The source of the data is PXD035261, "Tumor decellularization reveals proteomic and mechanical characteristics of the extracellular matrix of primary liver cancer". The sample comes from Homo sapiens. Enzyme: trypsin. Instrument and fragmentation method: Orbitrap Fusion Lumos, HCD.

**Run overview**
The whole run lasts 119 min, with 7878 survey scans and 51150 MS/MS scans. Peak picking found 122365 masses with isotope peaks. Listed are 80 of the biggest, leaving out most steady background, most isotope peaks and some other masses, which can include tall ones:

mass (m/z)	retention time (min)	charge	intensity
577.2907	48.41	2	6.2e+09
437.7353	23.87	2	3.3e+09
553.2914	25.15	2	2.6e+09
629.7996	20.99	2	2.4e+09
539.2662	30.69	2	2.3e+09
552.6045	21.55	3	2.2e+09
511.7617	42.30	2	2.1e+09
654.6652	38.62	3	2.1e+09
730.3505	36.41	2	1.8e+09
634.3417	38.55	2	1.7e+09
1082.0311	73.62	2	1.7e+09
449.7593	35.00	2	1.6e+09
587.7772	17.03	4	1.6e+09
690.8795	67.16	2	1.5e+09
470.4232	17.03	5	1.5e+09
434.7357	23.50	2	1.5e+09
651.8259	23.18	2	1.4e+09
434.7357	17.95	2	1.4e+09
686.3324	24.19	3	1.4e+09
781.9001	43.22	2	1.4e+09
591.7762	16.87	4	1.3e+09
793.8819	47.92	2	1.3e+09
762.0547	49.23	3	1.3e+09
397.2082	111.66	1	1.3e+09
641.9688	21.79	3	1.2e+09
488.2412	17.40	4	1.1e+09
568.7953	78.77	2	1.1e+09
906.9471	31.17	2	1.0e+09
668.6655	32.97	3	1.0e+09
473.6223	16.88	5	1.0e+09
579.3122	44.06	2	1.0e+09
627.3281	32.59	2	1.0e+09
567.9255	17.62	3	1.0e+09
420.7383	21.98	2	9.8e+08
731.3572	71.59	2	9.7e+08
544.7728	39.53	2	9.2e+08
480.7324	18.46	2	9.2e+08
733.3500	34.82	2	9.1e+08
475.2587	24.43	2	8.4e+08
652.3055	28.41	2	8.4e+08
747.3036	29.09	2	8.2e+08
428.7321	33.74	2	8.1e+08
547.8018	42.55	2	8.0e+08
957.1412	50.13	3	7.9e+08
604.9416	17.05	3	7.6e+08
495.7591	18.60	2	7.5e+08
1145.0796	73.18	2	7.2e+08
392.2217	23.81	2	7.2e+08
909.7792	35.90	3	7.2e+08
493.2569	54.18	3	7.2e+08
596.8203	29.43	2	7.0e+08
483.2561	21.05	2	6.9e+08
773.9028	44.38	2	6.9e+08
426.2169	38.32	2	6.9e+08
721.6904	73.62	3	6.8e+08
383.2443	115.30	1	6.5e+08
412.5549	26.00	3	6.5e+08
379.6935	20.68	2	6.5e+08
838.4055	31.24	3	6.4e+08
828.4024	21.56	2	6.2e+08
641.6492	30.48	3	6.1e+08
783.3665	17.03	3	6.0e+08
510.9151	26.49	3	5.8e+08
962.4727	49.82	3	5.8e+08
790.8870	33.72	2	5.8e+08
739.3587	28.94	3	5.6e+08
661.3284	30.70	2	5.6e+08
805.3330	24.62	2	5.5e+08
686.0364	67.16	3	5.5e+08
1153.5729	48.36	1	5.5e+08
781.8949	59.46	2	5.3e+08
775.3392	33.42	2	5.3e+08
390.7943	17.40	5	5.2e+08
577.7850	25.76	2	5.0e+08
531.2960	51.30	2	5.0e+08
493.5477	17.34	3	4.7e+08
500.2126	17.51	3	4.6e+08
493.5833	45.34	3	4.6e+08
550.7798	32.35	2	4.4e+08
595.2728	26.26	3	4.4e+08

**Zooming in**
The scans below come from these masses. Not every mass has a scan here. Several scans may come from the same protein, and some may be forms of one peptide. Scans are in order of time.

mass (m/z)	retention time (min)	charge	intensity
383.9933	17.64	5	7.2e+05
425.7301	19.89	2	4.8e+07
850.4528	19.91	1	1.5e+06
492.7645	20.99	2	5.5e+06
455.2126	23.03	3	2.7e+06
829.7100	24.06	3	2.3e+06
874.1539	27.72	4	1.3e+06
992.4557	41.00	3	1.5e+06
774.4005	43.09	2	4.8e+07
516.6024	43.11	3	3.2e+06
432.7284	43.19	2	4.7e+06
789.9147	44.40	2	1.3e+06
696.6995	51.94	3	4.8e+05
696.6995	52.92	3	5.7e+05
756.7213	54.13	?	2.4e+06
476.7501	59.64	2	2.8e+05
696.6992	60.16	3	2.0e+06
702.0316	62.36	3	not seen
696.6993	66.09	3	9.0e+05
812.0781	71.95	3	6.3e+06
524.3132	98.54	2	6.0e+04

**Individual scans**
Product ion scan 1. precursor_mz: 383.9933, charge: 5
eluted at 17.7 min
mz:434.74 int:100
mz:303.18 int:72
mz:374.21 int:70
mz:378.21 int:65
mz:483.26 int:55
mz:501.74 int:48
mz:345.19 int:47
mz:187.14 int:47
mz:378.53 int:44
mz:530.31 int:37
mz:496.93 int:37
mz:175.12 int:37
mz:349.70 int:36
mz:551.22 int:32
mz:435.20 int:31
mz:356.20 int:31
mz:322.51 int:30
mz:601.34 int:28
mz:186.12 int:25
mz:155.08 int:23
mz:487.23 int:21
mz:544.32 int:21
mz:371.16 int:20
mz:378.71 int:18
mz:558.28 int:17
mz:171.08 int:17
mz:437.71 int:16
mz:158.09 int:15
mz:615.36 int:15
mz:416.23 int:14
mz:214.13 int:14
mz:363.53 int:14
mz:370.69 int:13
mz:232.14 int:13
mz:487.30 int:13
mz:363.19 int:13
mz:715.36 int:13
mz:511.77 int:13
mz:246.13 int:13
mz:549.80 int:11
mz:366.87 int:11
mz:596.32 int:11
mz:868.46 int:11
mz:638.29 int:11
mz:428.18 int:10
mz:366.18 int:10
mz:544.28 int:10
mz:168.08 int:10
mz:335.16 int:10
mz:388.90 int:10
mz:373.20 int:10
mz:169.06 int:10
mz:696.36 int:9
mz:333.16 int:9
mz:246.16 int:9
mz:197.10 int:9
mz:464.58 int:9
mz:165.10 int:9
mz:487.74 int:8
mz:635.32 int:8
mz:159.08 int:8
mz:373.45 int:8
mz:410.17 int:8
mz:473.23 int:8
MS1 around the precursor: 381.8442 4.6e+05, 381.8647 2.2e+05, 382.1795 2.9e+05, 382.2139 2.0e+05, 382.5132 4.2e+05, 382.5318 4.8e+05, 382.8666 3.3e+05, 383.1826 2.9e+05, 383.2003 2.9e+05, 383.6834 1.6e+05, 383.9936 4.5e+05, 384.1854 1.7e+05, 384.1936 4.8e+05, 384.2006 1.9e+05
Leading candidate: GPTGDPGKN(-17.03)GDKGHAGLAGAR
Probability correct: 65%
Matched peaks:
- b2, 155.08
- y1-17, 158.09
- y1, 175.12
- y2, 246.16
- y3, 303.18
- y4-18, 356.20
- PTGD internal, 371.16
- y4, 374.21
- b5-18, 410.17
- b5, 428.18
- y15^3, 464.58
- y5, 487.30
- y16^3, 496.93
- y6, 544.32
- y7, 615.36
- y15^2, 696.36

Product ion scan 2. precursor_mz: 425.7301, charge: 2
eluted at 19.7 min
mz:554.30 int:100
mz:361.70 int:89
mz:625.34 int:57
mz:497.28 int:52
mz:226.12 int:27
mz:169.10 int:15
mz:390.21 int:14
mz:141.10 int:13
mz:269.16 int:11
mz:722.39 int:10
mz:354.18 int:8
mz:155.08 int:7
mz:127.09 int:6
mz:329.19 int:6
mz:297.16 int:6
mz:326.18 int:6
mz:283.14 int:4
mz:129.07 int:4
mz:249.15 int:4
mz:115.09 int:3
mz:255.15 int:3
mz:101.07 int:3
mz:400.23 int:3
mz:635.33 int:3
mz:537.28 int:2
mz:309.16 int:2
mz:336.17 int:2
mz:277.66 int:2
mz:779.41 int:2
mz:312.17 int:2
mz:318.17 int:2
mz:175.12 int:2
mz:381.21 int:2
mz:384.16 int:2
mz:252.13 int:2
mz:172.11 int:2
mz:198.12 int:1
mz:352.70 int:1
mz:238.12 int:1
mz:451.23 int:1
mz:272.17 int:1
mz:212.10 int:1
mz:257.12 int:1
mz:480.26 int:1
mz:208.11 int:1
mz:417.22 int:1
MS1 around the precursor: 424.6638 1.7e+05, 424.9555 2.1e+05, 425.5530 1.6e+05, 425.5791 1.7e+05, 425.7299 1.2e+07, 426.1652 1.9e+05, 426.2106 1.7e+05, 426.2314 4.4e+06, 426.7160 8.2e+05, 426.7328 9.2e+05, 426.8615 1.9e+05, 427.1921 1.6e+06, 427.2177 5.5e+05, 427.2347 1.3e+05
Leading candidate: AGPAGPAGPR
Probability correct: 99%
Matched peaks:
- a2, 101.07
- GP-28 internal, 127.09
- b2, 129.07
- PA-28 internal, 141.10
- GP internal, 155.08
- PA internal, 169.10
- y1, 175.12
- a3, 198.12
- b3-18, 208.11
- b3, 226.12
- y5^2, 249.15
- y2-17, 255.15
- a4, 269.16
- y2, 272.17
- y6^2, 277.66
- GPAG internal, 283.14
- b4, 297.16
- y3-17, 312.17
- a5, 326.18
- y3, 329.19
- b5-18, 336.17
- b5, 354.18
- y8^2, 361.70
- y9^2, 390.21
- y4, 400.23
- prec-17^2, 417.22
- b6, 451.23
- y5-17, 480.26
- y5, 497.28
- y6-17, 537.28
- y6, 554.30
- y7, 625.34
- y8, 722.39
- y9, 779.41

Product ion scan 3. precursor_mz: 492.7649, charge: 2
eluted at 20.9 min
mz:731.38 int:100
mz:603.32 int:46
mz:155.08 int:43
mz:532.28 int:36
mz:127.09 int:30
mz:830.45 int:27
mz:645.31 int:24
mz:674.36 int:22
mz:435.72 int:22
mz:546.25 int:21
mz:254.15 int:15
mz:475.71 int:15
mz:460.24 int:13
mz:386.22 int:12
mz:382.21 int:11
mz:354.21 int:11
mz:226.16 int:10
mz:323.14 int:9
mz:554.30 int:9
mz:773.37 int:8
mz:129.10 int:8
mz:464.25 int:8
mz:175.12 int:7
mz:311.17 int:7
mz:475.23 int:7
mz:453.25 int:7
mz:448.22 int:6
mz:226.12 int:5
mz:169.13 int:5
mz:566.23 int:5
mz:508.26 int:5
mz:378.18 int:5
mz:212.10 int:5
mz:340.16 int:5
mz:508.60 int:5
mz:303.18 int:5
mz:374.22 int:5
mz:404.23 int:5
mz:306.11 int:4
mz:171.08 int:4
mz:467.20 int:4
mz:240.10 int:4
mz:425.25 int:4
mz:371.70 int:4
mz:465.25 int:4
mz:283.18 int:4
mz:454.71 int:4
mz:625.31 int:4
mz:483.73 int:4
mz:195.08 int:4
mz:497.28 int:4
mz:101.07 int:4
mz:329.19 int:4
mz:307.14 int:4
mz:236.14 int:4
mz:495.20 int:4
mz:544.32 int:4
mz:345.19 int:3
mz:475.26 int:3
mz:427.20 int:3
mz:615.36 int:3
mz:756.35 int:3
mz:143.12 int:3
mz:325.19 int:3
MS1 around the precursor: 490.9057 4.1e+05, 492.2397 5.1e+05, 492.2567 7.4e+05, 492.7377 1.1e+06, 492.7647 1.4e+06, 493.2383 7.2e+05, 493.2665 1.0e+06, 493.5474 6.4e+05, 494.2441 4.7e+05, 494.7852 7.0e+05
Leading candidate: GPVGAAGATGAR
Probability correct: 99%
Matched peaks:
- a2, 127.09
- b2, 155.08
- y1, 175.12
- a3, 226.16
- b3-18, 236.14
- b3, 254.15
- a4, 283.18
- y3, 303.18
- b4, 311.17
- PVGA internal, 325.19
- a5, 354.21
- b5, 382.21
- y4-18, 386.22
- y4, 404.23
- a6, 425.25
- b6, 453.25
- y11^2, 464.25
- y5, 475.26
- y6, 532.28
- y7, 603.32
- y8, 674.36
- y9, 731.38
- y10, 830.45

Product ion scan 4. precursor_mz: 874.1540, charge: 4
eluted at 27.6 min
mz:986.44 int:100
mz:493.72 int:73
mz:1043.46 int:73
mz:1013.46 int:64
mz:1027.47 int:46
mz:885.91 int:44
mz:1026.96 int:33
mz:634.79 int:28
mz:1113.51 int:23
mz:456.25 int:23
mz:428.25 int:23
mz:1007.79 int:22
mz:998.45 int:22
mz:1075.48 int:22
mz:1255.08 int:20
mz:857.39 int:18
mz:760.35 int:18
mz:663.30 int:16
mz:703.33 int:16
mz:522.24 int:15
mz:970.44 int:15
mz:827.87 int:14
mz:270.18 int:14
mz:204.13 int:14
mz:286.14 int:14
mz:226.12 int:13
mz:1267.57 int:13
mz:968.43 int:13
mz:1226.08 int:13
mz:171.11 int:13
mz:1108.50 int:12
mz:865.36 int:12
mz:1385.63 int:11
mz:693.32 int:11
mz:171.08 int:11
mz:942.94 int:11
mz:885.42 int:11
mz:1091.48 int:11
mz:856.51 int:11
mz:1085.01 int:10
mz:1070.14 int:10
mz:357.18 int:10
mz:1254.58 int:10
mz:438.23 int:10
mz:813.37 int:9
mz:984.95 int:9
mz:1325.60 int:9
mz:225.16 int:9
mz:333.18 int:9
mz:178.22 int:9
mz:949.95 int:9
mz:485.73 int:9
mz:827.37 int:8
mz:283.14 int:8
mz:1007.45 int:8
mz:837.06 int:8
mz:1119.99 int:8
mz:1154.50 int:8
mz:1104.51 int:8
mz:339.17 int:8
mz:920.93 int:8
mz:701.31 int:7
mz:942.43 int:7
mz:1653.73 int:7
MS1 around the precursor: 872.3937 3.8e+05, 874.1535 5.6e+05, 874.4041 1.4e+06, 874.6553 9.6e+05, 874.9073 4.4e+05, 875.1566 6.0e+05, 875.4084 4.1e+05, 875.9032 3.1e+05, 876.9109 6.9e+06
Leading candidate: GLVGEP(+15.99)GP(+15.99)AGSKGESGNKGEP(+15.99)GSAGPQGP(+15.99)P(+15.99)GPSGEEGK
Probability correct: 30%
Matched peaks:
- P(+15.99)G internal, 171.08
- b2, 171.11
- y2, 204.13
- PQ internal, 226.12
- b3, 270.18
- GPQ internal, 283.14
- VGE internal, 286.14
- y3, 333.18
- a5, 428.25
- b5-18, 438.23
- b5, 456.25
- y10^2, 493.72
- y11^2, 522.24
- y13^2, 634.79
- y14^2, 663.30
- y7, 703.33
- y8, 760.35
- y18^2, 827.37
- y18^2 13C, 827.87
- b20^2, 920.93
- y10-18, 968.43
- y10, 986.44
- y33^3, 1013.46
- y11, 1043.46
- y35^3, 1075.48
- b24^2, 1085.01
- b25-18^2, 1104.51
- y36^3, 1108.50
- b25^2, 1113.51
- y12-17, 1154.50
- b27^2, 1226.08
- b28^2, 1254.58
- b28^2 13C, 1255.08
- y14, 1325.60
- y18, 1653.73

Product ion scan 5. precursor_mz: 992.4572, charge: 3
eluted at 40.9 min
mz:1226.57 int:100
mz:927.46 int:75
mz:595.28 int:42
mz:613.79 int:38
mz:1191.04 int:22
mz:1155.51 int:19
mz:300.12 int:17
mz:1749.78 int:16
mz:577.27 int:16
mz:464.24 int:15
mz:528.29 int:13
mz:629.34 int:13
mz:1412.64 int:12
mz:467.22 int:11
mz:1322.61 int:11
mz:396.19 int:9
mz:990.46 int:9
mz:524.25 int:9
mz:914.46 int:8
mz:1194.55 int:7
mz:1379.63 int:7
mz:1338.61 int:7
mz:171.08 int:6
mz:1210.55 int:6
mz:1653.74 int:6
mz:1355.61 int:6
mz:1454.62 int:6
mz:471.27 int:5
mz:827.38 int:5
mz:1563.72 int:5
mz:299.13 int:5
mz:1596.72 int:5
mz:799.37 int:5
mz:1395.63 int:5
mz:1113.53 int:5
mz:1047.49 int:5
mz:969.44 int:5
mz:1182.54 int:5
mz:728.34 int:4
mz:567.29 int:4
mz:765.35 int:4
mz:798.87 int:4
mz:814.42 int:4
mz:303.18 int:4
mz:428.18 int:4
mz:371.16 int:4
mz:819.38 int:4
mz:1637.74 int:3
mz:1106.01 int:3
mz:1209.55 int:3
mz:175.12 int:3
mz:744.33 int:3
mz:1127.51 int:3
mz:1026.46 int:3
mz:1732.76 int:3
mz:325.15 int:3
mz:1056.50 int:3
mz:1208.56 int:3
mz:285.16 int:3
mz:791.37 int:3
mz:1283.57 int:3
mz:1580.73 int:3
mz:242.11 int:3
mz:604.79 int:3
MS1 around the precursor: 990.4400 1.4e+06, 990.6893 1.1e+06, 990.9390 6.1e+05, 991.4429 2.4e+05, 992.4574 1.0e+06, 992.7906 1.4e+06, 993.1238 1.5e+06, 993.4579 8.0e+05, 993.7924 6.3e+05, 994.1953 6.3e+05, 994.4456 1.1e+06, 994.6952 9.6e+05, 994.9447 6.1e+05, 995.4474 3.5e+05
Leading candidate: GPP(+15.99)GAAGAP(+15.99)GPQGFQGP(+15.99)AGEP(+15.99)GEP(+15.99)GQTGPAGAR
Probability correct: 50%
Other candidates: GP(+15.99)PGAAGAP(+15.99)GPQGFQGP(+15.99)AGEP(+15.99)GEP(+15.99)GQTGPAGAR - 25%
Positional isomers that this scan does not fully resolve.
Matched peaks for the first candidate:
- P(+15.99)G internal, 171.08
- y1, 175.12
- P(+15.99)GA internal, 242.11
- QGP(+15.99) internal, 299.13
- GEP(+15.99) internal, 300.12
- y3, 303.18
- b4, 325.15
- P(+15.99)AGE internal, 371.16
- b5, 396.19
- EP(+15.99)GQ internal, 428.18
- y10^2, 464.24
- b6, 467.22
- y5, 471.27
- b7, 524.25
- y6, 528.29
- a8, 567.29
- b8-18, 577.27
- b8, 595.28
- y13-18^2, 604.79
- y13^2, 613.79
- y7, 629.34
- b10, 765.35
- y17^2, 798.87
- y17^2 13C, 799.37
- y9, 814.42
- y18^2, 827.38
- y10, 927.46
- b12, 990.46
- b13, 1047.49
- y11, 1056.50
- y23^2, 1106.01
- y12, 1113.53
- y25-17^2, 1182.54
- y25^2, 1191.04
- b14, 1194.55
- y13-18, 1208.56
- y13-17, 1209.55
- y13, 1226.57
- b15, 1322.61
- y14, 1355.61
- b16, 1379.63
- y15, 1412.64
- b18, 1563.72
- y17, 1596.72
- y18, 1653.74
- b20-17, 1732.76
- b20, 1749.78

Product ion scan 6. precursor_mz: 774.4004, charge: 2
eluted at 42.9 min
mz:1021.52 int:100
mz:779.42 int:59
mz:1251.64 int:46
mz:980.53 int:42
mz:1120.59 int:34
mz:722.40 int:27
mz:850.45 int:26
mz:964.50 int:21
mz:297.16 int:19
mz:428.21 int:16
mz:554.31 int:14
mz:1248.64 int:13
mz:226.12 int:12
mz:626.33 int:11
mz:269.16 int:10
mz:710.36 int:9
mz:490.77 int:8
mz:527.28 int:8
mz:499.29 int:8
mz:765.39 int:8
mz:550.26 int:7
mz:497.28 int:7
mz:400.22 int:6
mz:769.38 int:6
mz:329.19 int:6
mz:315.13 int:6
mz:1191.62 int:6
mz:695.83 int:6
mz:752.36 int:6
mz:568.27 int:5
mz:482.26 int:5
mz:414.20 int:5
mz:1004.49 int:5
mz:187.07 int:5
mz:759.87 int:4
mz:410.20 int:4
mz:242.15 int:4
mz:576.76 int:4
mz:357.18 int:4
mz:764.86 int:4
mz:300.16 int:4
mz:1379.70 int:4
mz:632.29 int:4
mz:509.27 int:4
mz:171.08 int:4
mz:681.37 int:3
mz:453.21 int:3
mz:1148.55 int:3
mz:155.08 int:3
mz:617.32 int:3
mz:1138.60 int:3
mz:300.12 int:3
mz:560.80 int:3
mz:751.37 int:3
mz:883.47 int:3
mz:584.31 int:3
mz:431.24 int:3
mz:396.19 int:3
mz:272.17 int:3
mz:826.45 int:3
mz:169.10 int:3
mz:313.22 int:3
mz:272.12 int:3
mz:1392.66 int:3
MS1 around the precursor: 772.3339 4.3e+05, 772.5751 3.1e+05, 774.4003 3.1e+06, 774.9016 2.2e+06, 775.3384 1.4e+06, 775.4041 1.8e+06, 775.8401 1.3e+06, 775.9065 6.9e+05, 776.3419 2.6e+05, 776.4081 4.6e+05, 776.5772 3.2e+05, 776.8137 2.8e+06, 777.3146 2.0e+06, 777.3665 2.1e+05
Against scan 2, this peptide measures about 697.34 Da heavier. Recurring here: scan 2's y2, y3, y5, y6, y8 and y9.
Leading candidate: GEIGAVGNAGPAGPAGPR
Probability correct: 99%
Matched peaks:
- GP internal, 155.08
- PA internal, 169.10
- b2, 187.07
- AGP internal, 226.12
- IGA internal, 242.15
- y2, 272.17
- AGPA internal, 297.16
- b3, 300.16
- y3, 329.19
- b4, 357.18
- a5, 400.22
- b5-18, 410.20
- b5, 428.21
- y5, 497.28
- a6, 499.29
- b6-18, 509.27
- b6, 527.28
- y6, 554.31
- y13^2, 560.80
- b7, 584.31
- y16^2, 681.37
- y8, 722.40
- b9-18, 751.37
- b9-17, 752.36
- prec-18^2, 765.39
- b9, 769.38
- y9, 779.42
- y10, 850.45
- y11, 964.50
- y12-17, 1004.49
- y12, 1021.52
- y13, 1120.59
- y14, 1191.62
- y15, 1248.64

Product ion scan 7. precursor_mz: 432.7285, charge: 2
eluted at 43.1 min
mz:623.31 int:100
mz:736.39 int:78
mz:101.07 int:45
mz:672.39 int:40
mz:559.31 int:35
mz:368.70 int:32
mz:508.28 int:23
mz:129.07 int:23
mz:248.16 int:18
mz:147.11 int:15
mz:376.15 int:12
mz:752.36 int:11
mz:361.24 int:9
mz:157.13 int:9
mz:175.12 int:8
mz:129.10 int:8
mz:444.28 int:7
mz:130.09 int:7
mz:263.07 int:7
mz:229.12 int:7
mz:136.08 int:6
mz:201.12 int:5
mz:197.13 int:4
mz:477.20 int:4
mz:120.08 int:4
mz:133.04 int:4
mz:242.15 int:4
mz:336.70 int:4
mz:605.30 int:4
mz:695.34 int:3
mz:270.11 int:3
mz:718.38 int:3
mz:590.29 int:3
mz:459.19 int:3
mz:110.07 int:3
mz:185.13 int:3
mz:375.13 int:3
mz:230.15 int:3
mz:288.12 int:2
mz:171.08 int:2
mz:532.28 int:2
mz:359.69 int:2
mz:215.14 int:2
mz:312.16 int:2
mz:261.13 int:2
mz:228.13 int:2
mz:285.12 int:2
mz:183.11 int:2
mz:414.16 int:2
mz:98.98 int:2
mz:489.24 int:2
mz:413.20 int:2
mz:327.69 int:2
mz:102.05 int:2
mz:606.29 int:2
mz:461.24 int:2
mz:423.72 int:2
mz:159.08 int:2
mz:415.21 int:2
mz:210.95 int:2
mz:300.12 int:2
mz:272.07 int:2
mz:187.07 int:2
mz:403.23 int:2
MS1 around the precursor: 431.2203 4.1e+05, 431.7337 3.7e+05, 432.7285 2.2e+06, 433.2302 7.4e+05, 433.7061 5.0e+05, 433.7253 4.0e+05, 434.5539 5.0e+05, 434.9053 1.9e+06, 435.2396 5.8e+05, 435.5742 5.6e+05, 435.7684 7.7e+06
Leading candidate: GALDM(+15.99)LTK
Probability correct: 99%
Matched peaks:
- a2, 101.07
- b2, 129.07
- y1-18, 129.10
- y1-17, 130.09
- y1, 147.11
- AL-28 internal, 157.13
- AL internal, 185.13
- LT-18 internal, 197.13
- LD-28 internal, 201.12
- LT internal, 215.14
- LD internal, 229.12
- y2-18, 230.15
- b3, 242.15
- y2, 248.16
- M(+15.99)L internal, 261.13
- DM(+15.99) internal, 263.07
- y5^2, 312.16
- y6-64^2, 336.70
- y6-18^2, 359.69
- y3, 361.24
- y6^2, 368.70
- LDM(+15.99) internal, 376.15
- prec-18^2, 423.72
- y4-64, 444.28
- DM(+15.99)LT internal, 477.20
- LDM(+15.99)L internal, 489.24
- y4, 508.28
- y5-64, 559.31
- y5-18, 605.30
- y5, 623.31
- y6-64, 672.39
- y6-18, 718.38
- y6, 736.39

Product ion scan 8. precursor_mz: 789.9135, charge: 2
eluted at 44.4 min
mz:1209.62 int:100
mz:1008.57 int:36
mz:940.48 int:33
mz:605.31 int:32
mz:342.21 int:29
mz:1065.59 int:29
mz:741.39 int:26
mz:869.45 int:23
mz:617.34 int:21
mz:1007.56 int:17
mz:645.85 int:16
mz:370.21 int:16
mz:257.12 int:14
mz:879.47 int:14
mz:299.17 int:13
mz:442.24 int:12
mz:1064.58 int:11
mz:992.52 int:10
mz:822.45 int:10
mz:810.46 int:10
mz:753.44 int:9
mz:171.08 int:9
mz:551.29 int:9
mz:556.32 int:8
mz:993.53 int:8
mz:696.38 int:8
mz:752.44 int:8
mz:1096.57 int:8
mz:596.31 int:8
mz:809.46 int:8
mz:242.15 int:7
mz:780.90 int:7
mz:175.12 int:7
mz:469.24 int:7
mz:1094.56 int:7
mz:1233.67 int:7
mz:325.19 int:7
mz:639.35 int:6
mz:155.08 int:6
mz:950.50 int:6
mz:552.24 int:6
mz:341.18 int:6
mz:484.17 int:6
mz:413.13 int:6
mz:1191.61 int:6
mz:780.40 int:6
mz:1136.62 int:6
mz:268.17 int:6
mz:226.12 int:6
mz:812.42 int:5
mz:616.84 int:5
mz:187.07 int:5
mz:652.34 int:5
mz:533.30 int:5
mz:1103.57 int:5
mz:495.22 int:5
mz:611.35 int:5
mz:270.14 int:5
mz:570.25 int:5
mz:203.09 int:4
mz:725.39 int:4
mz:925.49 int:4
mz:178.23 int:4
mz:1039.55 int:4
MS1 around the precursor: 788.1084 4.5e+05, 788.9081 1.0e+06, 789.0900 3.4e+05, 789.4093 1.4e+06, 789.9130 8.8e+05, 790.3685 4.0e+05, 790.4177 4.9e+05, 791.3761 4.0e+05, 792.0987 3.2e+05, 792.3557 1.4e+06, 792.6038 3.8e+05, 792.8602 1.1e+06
Leading candidate: GAAGLP(+15.99)GVAGAP(+15.99)GLP(+15.99)GP(+15.99)R
Probability correct: 75%
Matched peaks:
- y1, 175.12
- AGL internal, 242.15
- b4, 257.12
- P(+15.99)GV internal, 270.14
- VAGA internal, 299.17
- GLP(+15.99)G internal, 341.18
- a5, 342.21
- b5, 370.21
- P(+15.99)GVAGA internal, 469.24
- y13^2, 605.31
- a8, 611.35
- b8, 639.35
- y7, 741.39
- y8, 812.42
- y9, 869.45
- y10, 940.48
- y11, 1039.55
- y12, 1096.57
- b14-18, 1103.57
- y13, 1209.62

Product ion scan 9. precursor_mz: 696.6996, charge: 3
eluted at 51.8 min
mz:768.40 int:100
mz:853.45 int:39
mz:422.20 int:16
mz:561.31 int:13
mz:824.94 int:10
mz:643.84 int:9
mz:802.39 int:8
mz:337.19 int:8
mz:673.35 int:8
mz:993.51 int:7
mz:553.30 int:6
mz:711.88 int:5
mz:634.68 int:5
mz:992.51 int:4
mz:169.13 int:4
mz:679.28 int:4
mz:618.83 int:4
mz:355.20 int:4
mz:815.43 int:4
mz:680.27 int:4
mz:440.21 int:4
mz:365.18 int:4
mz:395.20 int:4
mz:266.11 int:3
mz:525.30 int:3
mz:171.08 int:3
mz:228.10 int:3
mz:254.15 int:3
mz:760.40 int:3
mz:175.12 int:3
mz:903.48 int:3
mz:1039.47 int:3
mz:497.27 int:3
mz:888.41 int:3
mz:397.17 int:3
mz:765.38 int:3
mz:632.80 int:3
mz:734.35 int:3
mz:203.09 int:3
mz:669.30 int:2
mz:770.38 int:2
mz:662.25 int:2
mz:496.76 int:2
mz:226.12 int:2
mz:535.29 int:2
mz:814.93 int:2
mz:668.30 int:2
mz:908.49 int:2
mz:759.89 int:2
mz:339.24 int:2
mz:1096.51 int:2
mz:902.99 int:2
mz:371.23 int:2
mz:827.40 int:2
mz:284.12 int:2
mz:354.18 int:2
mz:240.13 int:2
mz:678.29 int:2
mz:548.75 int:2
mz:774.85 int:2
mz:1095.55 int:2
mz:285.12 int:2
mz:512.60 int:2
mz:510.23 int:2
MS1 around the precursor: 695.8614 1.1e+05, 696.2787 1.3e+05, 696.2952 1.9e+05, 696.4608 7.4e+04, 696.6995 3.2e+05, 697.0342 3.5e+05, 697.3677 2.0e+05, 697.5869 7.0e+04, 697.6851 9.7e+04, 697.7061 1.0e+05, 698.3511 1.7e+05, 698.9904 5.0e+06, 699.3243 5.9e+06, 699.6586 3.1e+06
Leading candidate: EGPVGLP(+15.99)GIDGRP(+15.99)GP(+15.99)IGPAGAR
Probability correct: 20%
Other candidates: EGPVGLP(+15.99)GIDGRP(+15.99)GPIGP(+15.99)AGAR - 20%
Positional isomers that this scan does not fully resolve.
Matched peaks for the first candidate:
- P(+15.99)G internal, 171.08
- y1, 175.12
- GPA internal, 226.12
- GPV internal, 254.15
- b3-18, 266.11
- b3, 284.12
- b4-18, 365.18
- b5-18, 422.20
- b5, 440.21
- a6, 525.30
- b6-18, 535.29
- b6, 553.30
- y20^3, 634.68
- y15^2, 711.88
- y16-17^2, 759.89
- y16^2, 768.40
- y17^2, 824.94
- y18^2, 853.45
- y19^2, 902.99
- y19^2 13C, 903.48

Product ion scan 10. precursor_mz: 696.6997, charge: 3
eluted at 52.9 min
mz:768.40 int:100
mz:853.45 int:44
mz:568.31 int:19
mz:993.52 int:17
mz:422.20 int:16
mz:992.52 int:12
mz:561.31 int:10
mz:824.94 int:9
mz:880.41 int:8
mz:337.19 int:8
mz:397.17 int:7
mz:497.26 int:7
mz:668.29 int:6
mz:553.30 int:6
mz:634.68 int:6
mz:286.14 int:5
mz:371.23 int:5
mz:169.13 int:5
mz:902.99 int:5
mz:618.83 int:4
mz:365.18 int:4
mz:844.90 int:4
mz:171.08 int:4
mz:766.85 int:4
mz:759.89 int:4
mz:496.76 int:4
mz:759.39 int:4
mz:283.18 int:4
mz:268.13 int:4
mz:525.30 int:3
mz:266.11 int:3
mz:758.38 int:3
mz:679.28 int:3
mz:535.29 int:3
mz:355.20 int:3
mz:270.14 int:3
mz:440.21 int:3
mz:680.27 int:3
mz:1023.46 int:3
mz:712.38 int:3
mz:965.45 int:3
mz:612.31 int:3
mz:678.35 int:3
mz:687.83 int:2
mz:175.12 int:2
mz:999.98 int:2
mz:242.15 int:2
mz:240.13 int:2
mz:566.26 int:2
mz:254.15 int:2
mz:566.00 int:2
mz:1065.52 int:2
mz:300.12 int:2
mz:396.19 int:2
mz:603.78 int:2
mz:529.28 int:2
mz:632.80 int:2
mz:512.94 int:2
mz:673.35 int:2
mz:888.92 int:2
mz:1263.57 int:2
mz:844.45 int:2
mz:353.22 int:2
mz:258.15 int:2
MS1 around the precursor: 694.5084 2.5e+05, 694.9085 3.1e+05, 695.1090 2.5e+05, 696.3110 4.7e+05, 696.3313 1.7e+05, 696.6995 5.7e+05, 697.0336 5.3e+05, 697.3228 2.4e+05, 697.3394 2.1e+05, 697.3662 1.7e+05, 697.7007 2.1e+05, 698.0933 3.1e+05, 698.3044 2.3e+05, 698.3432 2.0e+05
Leading candidate: EGPVGLP(+15.99)GIDGRP(+15.99)GP(+15.99)IGPAGAR
Probability correct: 20%
Other candidates: EGPVGLP(+15.99)GIDGRP(+15.99)GPIGP(+15.99)AGAR - 20%
Positional isomers that this scan does not fully resolve.
Matched peaks for the first candidate:
- P(+15.99)G internal, 171.08
- y1, 175.12
- GPV internal, 254.15
- b3-18, 266.11
- GID internal, 286.14
- b4-18, 365.18
- b5-18, 422.20
- b5, 440.21
- a6, 525.30
- b6-18, 535.29
- b6, 553.30
- P(+15.99)GIDGR internal, 612.31
- y20^3, 634.68
- y16-18^2, 759.39
- y16-17^2, 759.89
- y16^2, 768.40
- y17^2, 824.94
- y18-18^2, 844.45
- y18^2, 853.45
- y19^2, 902.99

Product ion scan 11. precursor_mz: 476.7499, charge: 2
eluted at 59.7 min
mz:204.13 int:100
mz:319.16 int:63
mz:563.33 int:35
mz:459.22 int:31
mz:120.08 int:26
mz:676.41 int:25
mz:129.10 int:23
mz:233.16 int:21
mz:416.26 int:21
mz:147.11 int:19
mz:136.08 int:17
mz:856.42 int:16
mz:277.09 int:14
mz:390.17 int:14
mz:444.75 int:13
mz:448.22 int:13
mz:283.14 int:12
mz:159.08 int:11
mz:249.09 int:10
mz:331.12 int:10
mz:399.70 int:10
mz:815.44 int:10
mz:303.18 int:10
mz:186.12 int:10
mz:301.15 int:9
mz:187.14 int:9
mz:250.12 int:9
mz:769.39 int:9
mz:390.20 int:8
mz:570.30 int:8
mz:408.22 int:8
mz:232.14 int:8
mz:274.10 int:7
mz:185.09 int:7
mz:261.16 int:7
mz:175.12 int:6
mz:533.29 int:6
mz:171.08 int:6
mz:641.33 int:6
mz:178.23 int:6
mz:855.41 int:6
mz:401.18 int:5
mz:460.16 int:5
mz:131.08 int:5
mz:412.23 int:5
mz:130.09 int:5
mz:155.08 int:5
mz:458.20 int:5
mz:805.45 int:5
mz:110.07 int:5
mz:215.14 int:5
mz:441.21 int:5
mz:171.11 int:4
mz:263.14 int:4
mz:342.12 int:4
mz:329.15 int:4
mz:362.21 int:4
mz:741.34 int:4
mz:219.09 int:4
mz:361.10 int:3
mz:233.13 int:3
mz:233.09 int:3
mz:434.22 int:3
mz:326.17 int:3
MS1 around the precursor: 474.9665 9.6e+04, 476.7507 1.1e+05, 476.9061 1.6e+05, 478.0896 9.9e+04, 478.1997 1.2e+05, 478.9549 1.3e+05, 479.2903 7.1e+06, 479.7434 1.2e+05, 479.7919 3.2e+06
Leading candidate: M(+15.99)ELFLAGR
Probability correct: 99%
Matched peaks:
- immonium F, 120.08
- y1, 175.12
- y2, 232.14
- a2, 249.09
- b2, 277.09
- y3, 303.18
- b3-64, 326.17
- b3, 390.17
- y4, 416.26
- prec-64^2, 444.75
- y5, 563.33
- y6, 676.41
- y7, 805.45

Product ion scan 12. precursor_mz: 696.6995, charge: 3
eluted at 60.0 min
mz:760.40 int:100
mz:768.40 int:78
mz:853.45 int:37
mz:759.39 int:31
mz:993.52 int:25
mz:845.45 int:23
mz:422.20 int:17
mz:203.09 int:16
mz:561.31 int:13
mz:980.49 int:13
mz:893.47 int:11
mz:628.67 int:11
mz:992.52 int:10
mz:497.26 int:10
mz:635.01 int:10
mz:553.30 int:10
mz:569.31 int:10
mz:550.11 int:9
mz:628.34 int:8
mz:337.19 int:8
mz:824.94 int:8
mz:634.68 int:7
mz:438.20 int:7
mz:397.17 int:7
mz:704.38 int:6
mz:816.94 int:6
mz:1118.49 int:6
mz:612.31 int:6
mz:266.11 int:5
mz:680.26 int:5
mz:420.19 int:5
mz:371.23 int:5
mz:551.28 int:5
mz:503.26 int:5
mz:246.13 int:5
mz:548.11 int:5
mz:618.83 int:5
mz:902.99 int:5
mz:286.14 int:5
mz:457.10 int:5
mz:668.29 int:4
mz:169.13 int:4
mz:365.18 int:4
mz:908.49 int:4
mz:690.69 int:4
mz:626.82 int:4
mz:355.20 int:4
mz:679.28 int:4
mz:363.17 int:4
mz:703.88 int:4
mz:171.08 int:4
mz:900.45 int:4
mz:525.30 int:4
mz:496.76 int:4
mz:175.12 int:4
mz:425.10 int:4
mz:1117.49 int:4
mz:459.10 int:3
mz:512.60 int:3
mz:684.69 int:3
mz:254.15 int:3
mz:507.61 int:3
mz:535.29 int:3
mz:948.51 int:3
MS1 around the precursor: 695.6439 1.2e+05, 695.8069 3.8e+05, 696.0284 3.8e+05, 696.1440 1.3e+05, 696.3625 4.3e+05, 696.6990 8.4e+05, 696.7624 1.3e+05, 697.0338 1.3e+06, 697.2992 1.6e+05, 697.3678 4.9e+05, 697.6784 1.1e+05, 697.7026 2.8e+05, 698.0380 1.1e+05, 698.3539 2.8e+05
Leading candidate: EGPVGLP(+15.99)GIDGRP(+15.99)GP(+15.99)IGPAGAR
Probability correct: 20%
Other candidates: EGPVGLP(+15.99)GIDGRP(+15.99)GPIGP(+15.99)AGAR - 20%
Positional isomers that this scan does not fully resolve.
Matched peaks for the first candidate:
- y1, 175.12
- GPV internal, 254.15
- b3-18, 266.11
- GID internal, 286.14
- b4-18, 365.18
- b5-18, 422.20
- a6, 525.30
- b6-18, 535.29
- P(+15.99)GP(+15.99)IGP internal, 551.28
- b6, 553.30
- y12^2, 569.31
- P(+15.99)GIDGR internal, 612.31
- y13^2, 626.82
- y20^3, 634.68
- y20^3 13C, 635.01
- prec-18^3, 690.69
- y16-18^2, 759.39
- y16^2, 768.40
- y17^2, 824.94
- y18^2, 853.45
- y19^2, 902.99

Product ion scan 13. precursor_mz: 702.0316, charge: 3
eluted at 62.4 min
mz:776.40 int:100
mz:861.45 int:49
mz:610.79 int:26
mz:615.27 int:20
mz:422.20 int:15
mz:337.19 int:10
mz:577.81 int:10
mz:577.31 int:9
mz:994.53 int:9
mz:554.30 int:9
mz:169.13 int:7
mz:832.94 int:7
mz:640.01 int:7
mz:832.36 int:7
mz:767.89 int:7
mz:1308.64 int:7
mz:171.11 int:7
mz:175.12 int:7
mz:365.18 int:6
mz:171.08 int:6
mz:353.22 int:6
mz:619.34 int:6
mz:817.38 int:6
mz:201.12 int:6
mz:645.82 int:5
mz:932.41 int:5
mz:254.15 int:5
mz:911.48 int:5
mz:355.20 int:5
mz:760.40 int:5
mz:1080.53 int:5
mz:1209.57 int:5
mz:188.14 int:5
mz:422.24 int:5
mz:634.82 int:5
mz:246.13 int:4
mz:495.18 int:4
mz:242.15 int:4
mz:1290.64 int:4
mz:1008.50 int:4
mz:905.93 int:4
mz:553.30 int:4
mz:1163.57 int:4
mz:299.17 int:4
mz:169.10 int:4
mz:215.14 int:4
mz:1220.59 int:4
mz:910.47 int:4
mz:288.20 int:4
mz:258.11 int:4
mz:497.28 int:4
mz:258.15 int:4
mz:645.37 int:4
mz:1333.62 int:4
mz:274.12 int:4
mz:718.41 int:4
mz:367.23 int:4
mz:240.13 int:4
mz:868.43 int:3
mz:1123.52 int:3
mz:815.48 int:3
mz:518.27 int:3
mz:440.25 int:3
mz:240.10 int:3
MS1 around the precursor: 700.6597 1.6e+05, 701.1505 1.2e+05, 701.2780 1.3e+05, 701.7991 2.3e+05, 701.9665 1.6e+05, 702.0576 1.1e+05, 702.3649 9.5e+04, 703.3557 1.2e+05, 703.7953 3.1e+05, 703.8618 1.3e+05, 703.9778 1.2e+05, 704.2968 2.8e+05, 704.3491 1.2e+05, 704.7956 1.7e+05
Leading candidate: EGPVGLP(+15.99)GIDGRP(+15.99)GP(+15.99)IGP(+15.99)AGAR
Probability correct: 40%
Matched peaks:
- P(+15.99)G internal, 171.08
- GL internal, 171.11
- y1, 175.12
- GPV internal, 254.15
- IGP(+15.99)A internal, 355.20
- b4-18, 365.18
- PVGL internal, 367.23
- b5-18, 422.20
- b6, 553.30
- y12^2, 577.31
- y12^2 13C, 577.81
- y13^2, 634.82
- y20^3, 640.01
- y16-17^2, 767.89
- y16^2, 776.40
- y17^2, 832.94
- y18^2, 861.45
- b11, 1008.50

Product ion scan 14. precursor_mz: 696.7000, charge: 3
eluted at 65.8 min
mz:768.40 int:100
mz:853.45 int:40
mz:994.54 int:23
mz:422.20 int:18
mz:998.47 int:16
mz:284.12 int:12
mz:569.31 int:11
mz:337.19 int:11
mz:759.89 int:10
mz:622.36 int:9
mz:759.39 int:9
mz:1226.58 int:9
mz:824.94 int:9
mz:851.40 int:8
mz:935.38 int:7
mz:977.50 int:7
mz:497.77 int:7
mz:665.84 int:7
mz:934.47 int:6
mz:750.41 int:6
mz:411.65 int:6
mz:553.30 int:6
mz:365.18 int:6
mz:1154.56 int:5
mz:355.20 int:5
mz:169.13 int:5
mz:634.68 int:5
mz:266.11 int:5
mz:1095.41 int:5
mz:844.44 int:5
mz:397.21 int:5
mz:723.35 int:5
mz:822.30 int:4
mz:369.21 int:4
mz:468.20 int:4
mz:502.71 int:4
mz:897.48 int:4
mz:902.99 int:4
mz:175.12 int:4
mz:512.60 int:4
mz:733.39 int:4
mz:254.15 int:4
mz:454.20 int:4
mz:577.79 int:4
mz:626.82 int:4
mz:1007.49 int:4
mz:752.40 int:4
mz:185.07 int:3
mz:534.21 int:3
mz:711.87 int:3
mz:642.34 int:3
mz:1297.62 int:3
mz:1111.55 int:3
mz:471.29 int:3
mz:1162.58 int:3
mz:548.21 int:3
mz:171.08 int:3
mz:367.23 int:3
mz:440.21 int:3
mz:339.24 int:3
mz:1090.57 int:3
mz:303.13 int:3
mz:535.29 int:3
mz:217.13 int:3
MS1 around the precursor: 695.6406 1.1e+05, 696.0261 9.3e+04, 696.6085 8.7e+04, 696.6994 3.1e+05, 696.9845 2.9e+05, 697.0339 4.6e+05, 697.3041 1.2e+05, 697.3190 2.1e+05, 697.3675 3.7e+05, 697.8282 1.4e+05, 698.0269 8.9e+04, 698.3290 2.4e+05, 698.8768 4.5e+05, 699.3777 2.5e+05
Leading candidate: EGPVGLP(+15.99)GIDGRP(+15.99)GPIGP(+15.99)AGAR
Probability correct: 15%
Other candidates: EGPVGLP(+15.99)GIDGRP(+15.99)GP(+15.99)IGPAGAR - 15%; EGPVGLP(+15.99)GIDGRPGP(+15.99)IGP(+15.99)AGAR - 5%
Positional isomers that this scan does not fully resolve.
Matched peaks for the first candidate:
- P(+15.99)G internal, 171.08
- y1, 175.12
- GPV internal, 254.15
- b3-18, 266.11
- b3, 284.12
- IGP(+15.99)A internal, 355.20
- b4-18, 365.18
- PVGL internal, 367.23
- b5-18, 422.20
- b5, 440.21
- b6-18, 535.29
- b6, 553.30
- y12^2, 569.31
- y13^2, 626.82
- y20^3, 634.68
- y15^2, 711.87
- y16-18^2, 759.39
- y16-18^2 13C, 759.89
- y16^2, 768.40
- y17^2, 824.94
- y18-18^2, 844.44
- y18^2, 853.45
- y19^2, 902.99

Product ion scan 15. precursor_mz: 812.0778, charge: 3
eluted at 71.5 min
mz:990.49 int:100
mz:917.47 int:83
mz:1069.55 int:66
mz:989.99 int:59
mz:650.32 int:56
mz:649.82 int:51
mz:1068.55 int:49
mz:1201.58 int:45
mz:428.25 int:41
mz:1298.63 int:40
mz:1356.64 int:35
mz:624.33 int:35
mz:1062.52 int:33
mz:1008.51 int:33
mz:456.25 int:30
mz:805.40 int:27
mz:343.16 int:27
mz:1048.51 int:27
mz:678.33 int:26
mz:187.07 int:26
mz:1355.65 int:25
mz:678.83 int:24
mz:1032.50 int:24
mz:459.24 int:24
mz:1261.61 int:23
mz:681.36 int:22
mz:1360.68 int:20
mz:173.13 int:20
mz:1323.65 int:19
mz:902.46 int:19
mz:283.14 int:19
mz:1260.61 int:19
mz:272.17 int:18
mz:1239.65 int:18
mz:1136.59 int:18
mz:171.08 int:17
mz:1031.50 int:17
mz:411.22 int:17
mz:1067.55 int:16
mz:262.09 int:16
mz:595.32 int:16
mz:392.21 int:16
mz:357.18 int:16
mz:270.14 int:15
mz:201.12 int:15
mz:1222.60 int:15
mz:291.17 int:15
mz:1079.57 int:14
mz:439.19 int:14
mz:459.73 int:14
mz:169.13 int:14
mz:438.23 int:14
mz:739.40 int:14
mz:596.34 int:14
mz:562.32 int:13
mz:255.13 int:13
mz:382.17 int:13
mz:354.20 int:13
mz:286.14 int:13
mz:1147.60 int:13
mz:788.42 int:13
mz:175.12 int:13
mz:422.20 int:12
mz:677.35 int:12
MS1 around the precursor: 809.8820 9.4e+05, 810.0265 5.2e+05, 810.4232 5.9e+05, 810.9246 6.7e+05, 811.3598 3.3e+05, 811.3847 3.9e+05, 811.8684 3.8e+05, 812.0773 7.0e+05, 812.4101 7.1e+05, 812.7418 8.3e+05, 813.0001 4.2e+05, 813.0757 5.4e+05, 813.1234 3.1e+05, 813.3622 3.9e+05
Leading candidate: unidentified

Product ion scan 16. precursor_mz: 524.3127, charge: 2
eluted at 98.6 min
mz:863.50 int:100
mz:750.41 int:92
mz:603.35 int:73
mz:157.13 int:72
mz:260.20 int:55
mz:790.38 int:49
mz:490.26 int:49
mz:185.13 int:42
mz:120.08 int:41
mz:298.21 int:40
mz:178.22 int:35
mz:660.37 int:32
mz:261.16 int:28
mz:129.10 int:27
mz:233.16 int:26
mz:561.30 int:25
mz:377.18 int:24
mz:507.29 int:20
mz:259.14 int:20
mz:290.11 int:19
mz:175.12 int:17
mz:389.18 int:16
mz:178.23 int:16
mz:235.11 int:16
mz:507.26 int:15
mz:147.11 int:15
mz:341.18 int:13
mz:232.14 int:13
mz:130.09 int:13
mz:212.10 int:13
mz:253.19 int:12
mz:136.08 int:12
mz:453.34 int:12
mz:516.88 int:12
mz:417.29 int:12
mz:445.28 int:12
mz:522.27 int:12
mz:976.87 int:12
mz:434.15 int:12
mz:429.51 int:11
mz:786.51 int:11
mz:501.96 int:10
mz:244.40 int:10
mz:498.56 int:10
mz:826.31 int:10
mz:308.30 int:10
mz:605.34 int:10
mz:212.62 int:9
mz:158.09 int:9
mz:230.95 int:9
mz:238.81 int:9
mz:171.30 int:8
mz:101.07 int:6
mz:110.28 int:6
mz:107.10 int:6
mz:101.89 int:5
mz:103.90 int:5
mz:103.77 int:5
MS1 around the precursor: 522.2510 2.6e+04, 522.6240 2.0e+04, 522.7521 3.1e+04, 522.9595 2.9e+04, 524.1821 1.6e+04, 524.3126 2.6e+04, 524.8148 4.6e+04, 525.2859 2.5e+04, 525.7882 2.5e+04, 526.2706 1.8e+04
Leading candidate: AILFLLSDR
Probability correct: 99%
Matched peaks:
- immonium F, 120.08
- a2, 157.13
- y1-17, 158.09
- y1, 175.12
- b2, 185.13
- LF-28 internal, 233.16
- LF internal, 261.16
- b3, 298.21
- y3, 377.18
- a4, 417.29
- b4, 445.28
- y4, 490.26
- y5, 603.35
- y6, 750.41
- y7, 863.50

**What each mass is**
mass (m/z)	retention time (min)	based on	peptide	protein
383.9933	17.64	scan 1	GPTGDPGKN(-17.03)GDKGHAGLAGAR (uncertain)	COL1A2, if the peptide is right
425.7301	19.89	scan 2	AGPAGPAGPR	COL1A2
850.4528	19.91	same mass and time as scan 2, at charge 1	AGPAGPAGPR	COL1A2
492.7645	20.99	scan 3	GPVGAAGATGAR	COL1A2
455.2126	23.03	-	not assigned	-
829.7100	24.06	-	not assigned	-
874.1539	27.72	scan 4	GLVGEP(+15.99)GP(+15.99)AGSKGESGNKGEP(+15.99)GSAGPQGP(+15.99)P(+15.99)GPSGEEGK (only a guess)	COL1A2, if the peptide is right
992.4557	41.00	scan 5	GPP(+15.99)GAAGAP(+15.99)GPQGFQGP(+15.99)AGEP(+15.99)GEP(+15.99)GQTGPAGAR (only a guess)	COL1A2, if the peptide is right
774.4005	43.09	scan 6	GEIGAVGNAGPAGPAGPR	COL1A2
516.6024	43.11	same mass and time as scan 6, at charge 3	GEIGAVGNAGPAGPAGPR	COL1A2
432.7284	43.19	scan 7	GALDM(+15.99)LTK	DCXR
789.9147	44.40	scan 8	GAAGLP(+15.99)GVAGAP(+15.99)GLP(+15.99)GP(+15.99)R (uncertain)	COL1A2, if the peptide is right
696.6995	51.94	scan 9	EGPVGLP(+15.99)GIDGRP(+15.99)GP(+15.99)IGPAGAR (only a guess)	COL1A2, if the peptide is right
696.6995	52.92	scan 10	EGPVGLP(+15.99)GIDGRP(+15.99)GP(+15.99)IGPAGAR (only a guess)	COL1A2, if the peptide is right
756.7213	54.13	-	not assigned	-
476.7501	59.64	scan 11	M(+15.99)ELFLAGR	DCXR
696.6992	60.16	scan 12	EGPVGLP(+15.99)GIDGRP(+15.99)GP(+15.99)IGPAGAR (only a guess)	COL1A2, if the peptide is right
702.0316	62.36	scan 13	EGPVGLP(+15.99)GIDGRP(+15.99)GP(+15.99)IGP(+15.99)AGAR (only a guess)	COL1A2, if the peptide is right
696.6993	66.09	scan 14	EGPVGLP(+15.99)GIDGRP(+15.99)GPIGP(+15.99)AGAR (only a guess)	COL1A2, if the peptide is right
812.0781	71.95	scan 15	not assigned	-
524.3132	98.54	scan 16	AILFLLSDR	DCXR

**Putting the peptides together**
- Scans 2, 3 and 6: 3 peptides of Collagen alpha-2(I) chain (COL1A2, P08123). These scans cover residues 265-282 and 331-342 of its 1366 residues. Scans 1, 4, 5, 8, 9, 10, 12, 13 and 14 may belong here too.
- Scans 7, 11 and 16: 3 peptides of L-xylulose reductase (DCXR, Q7Z4W1). These scans cover residues 1-8, 154-161 and 218-226 of its 244 residues.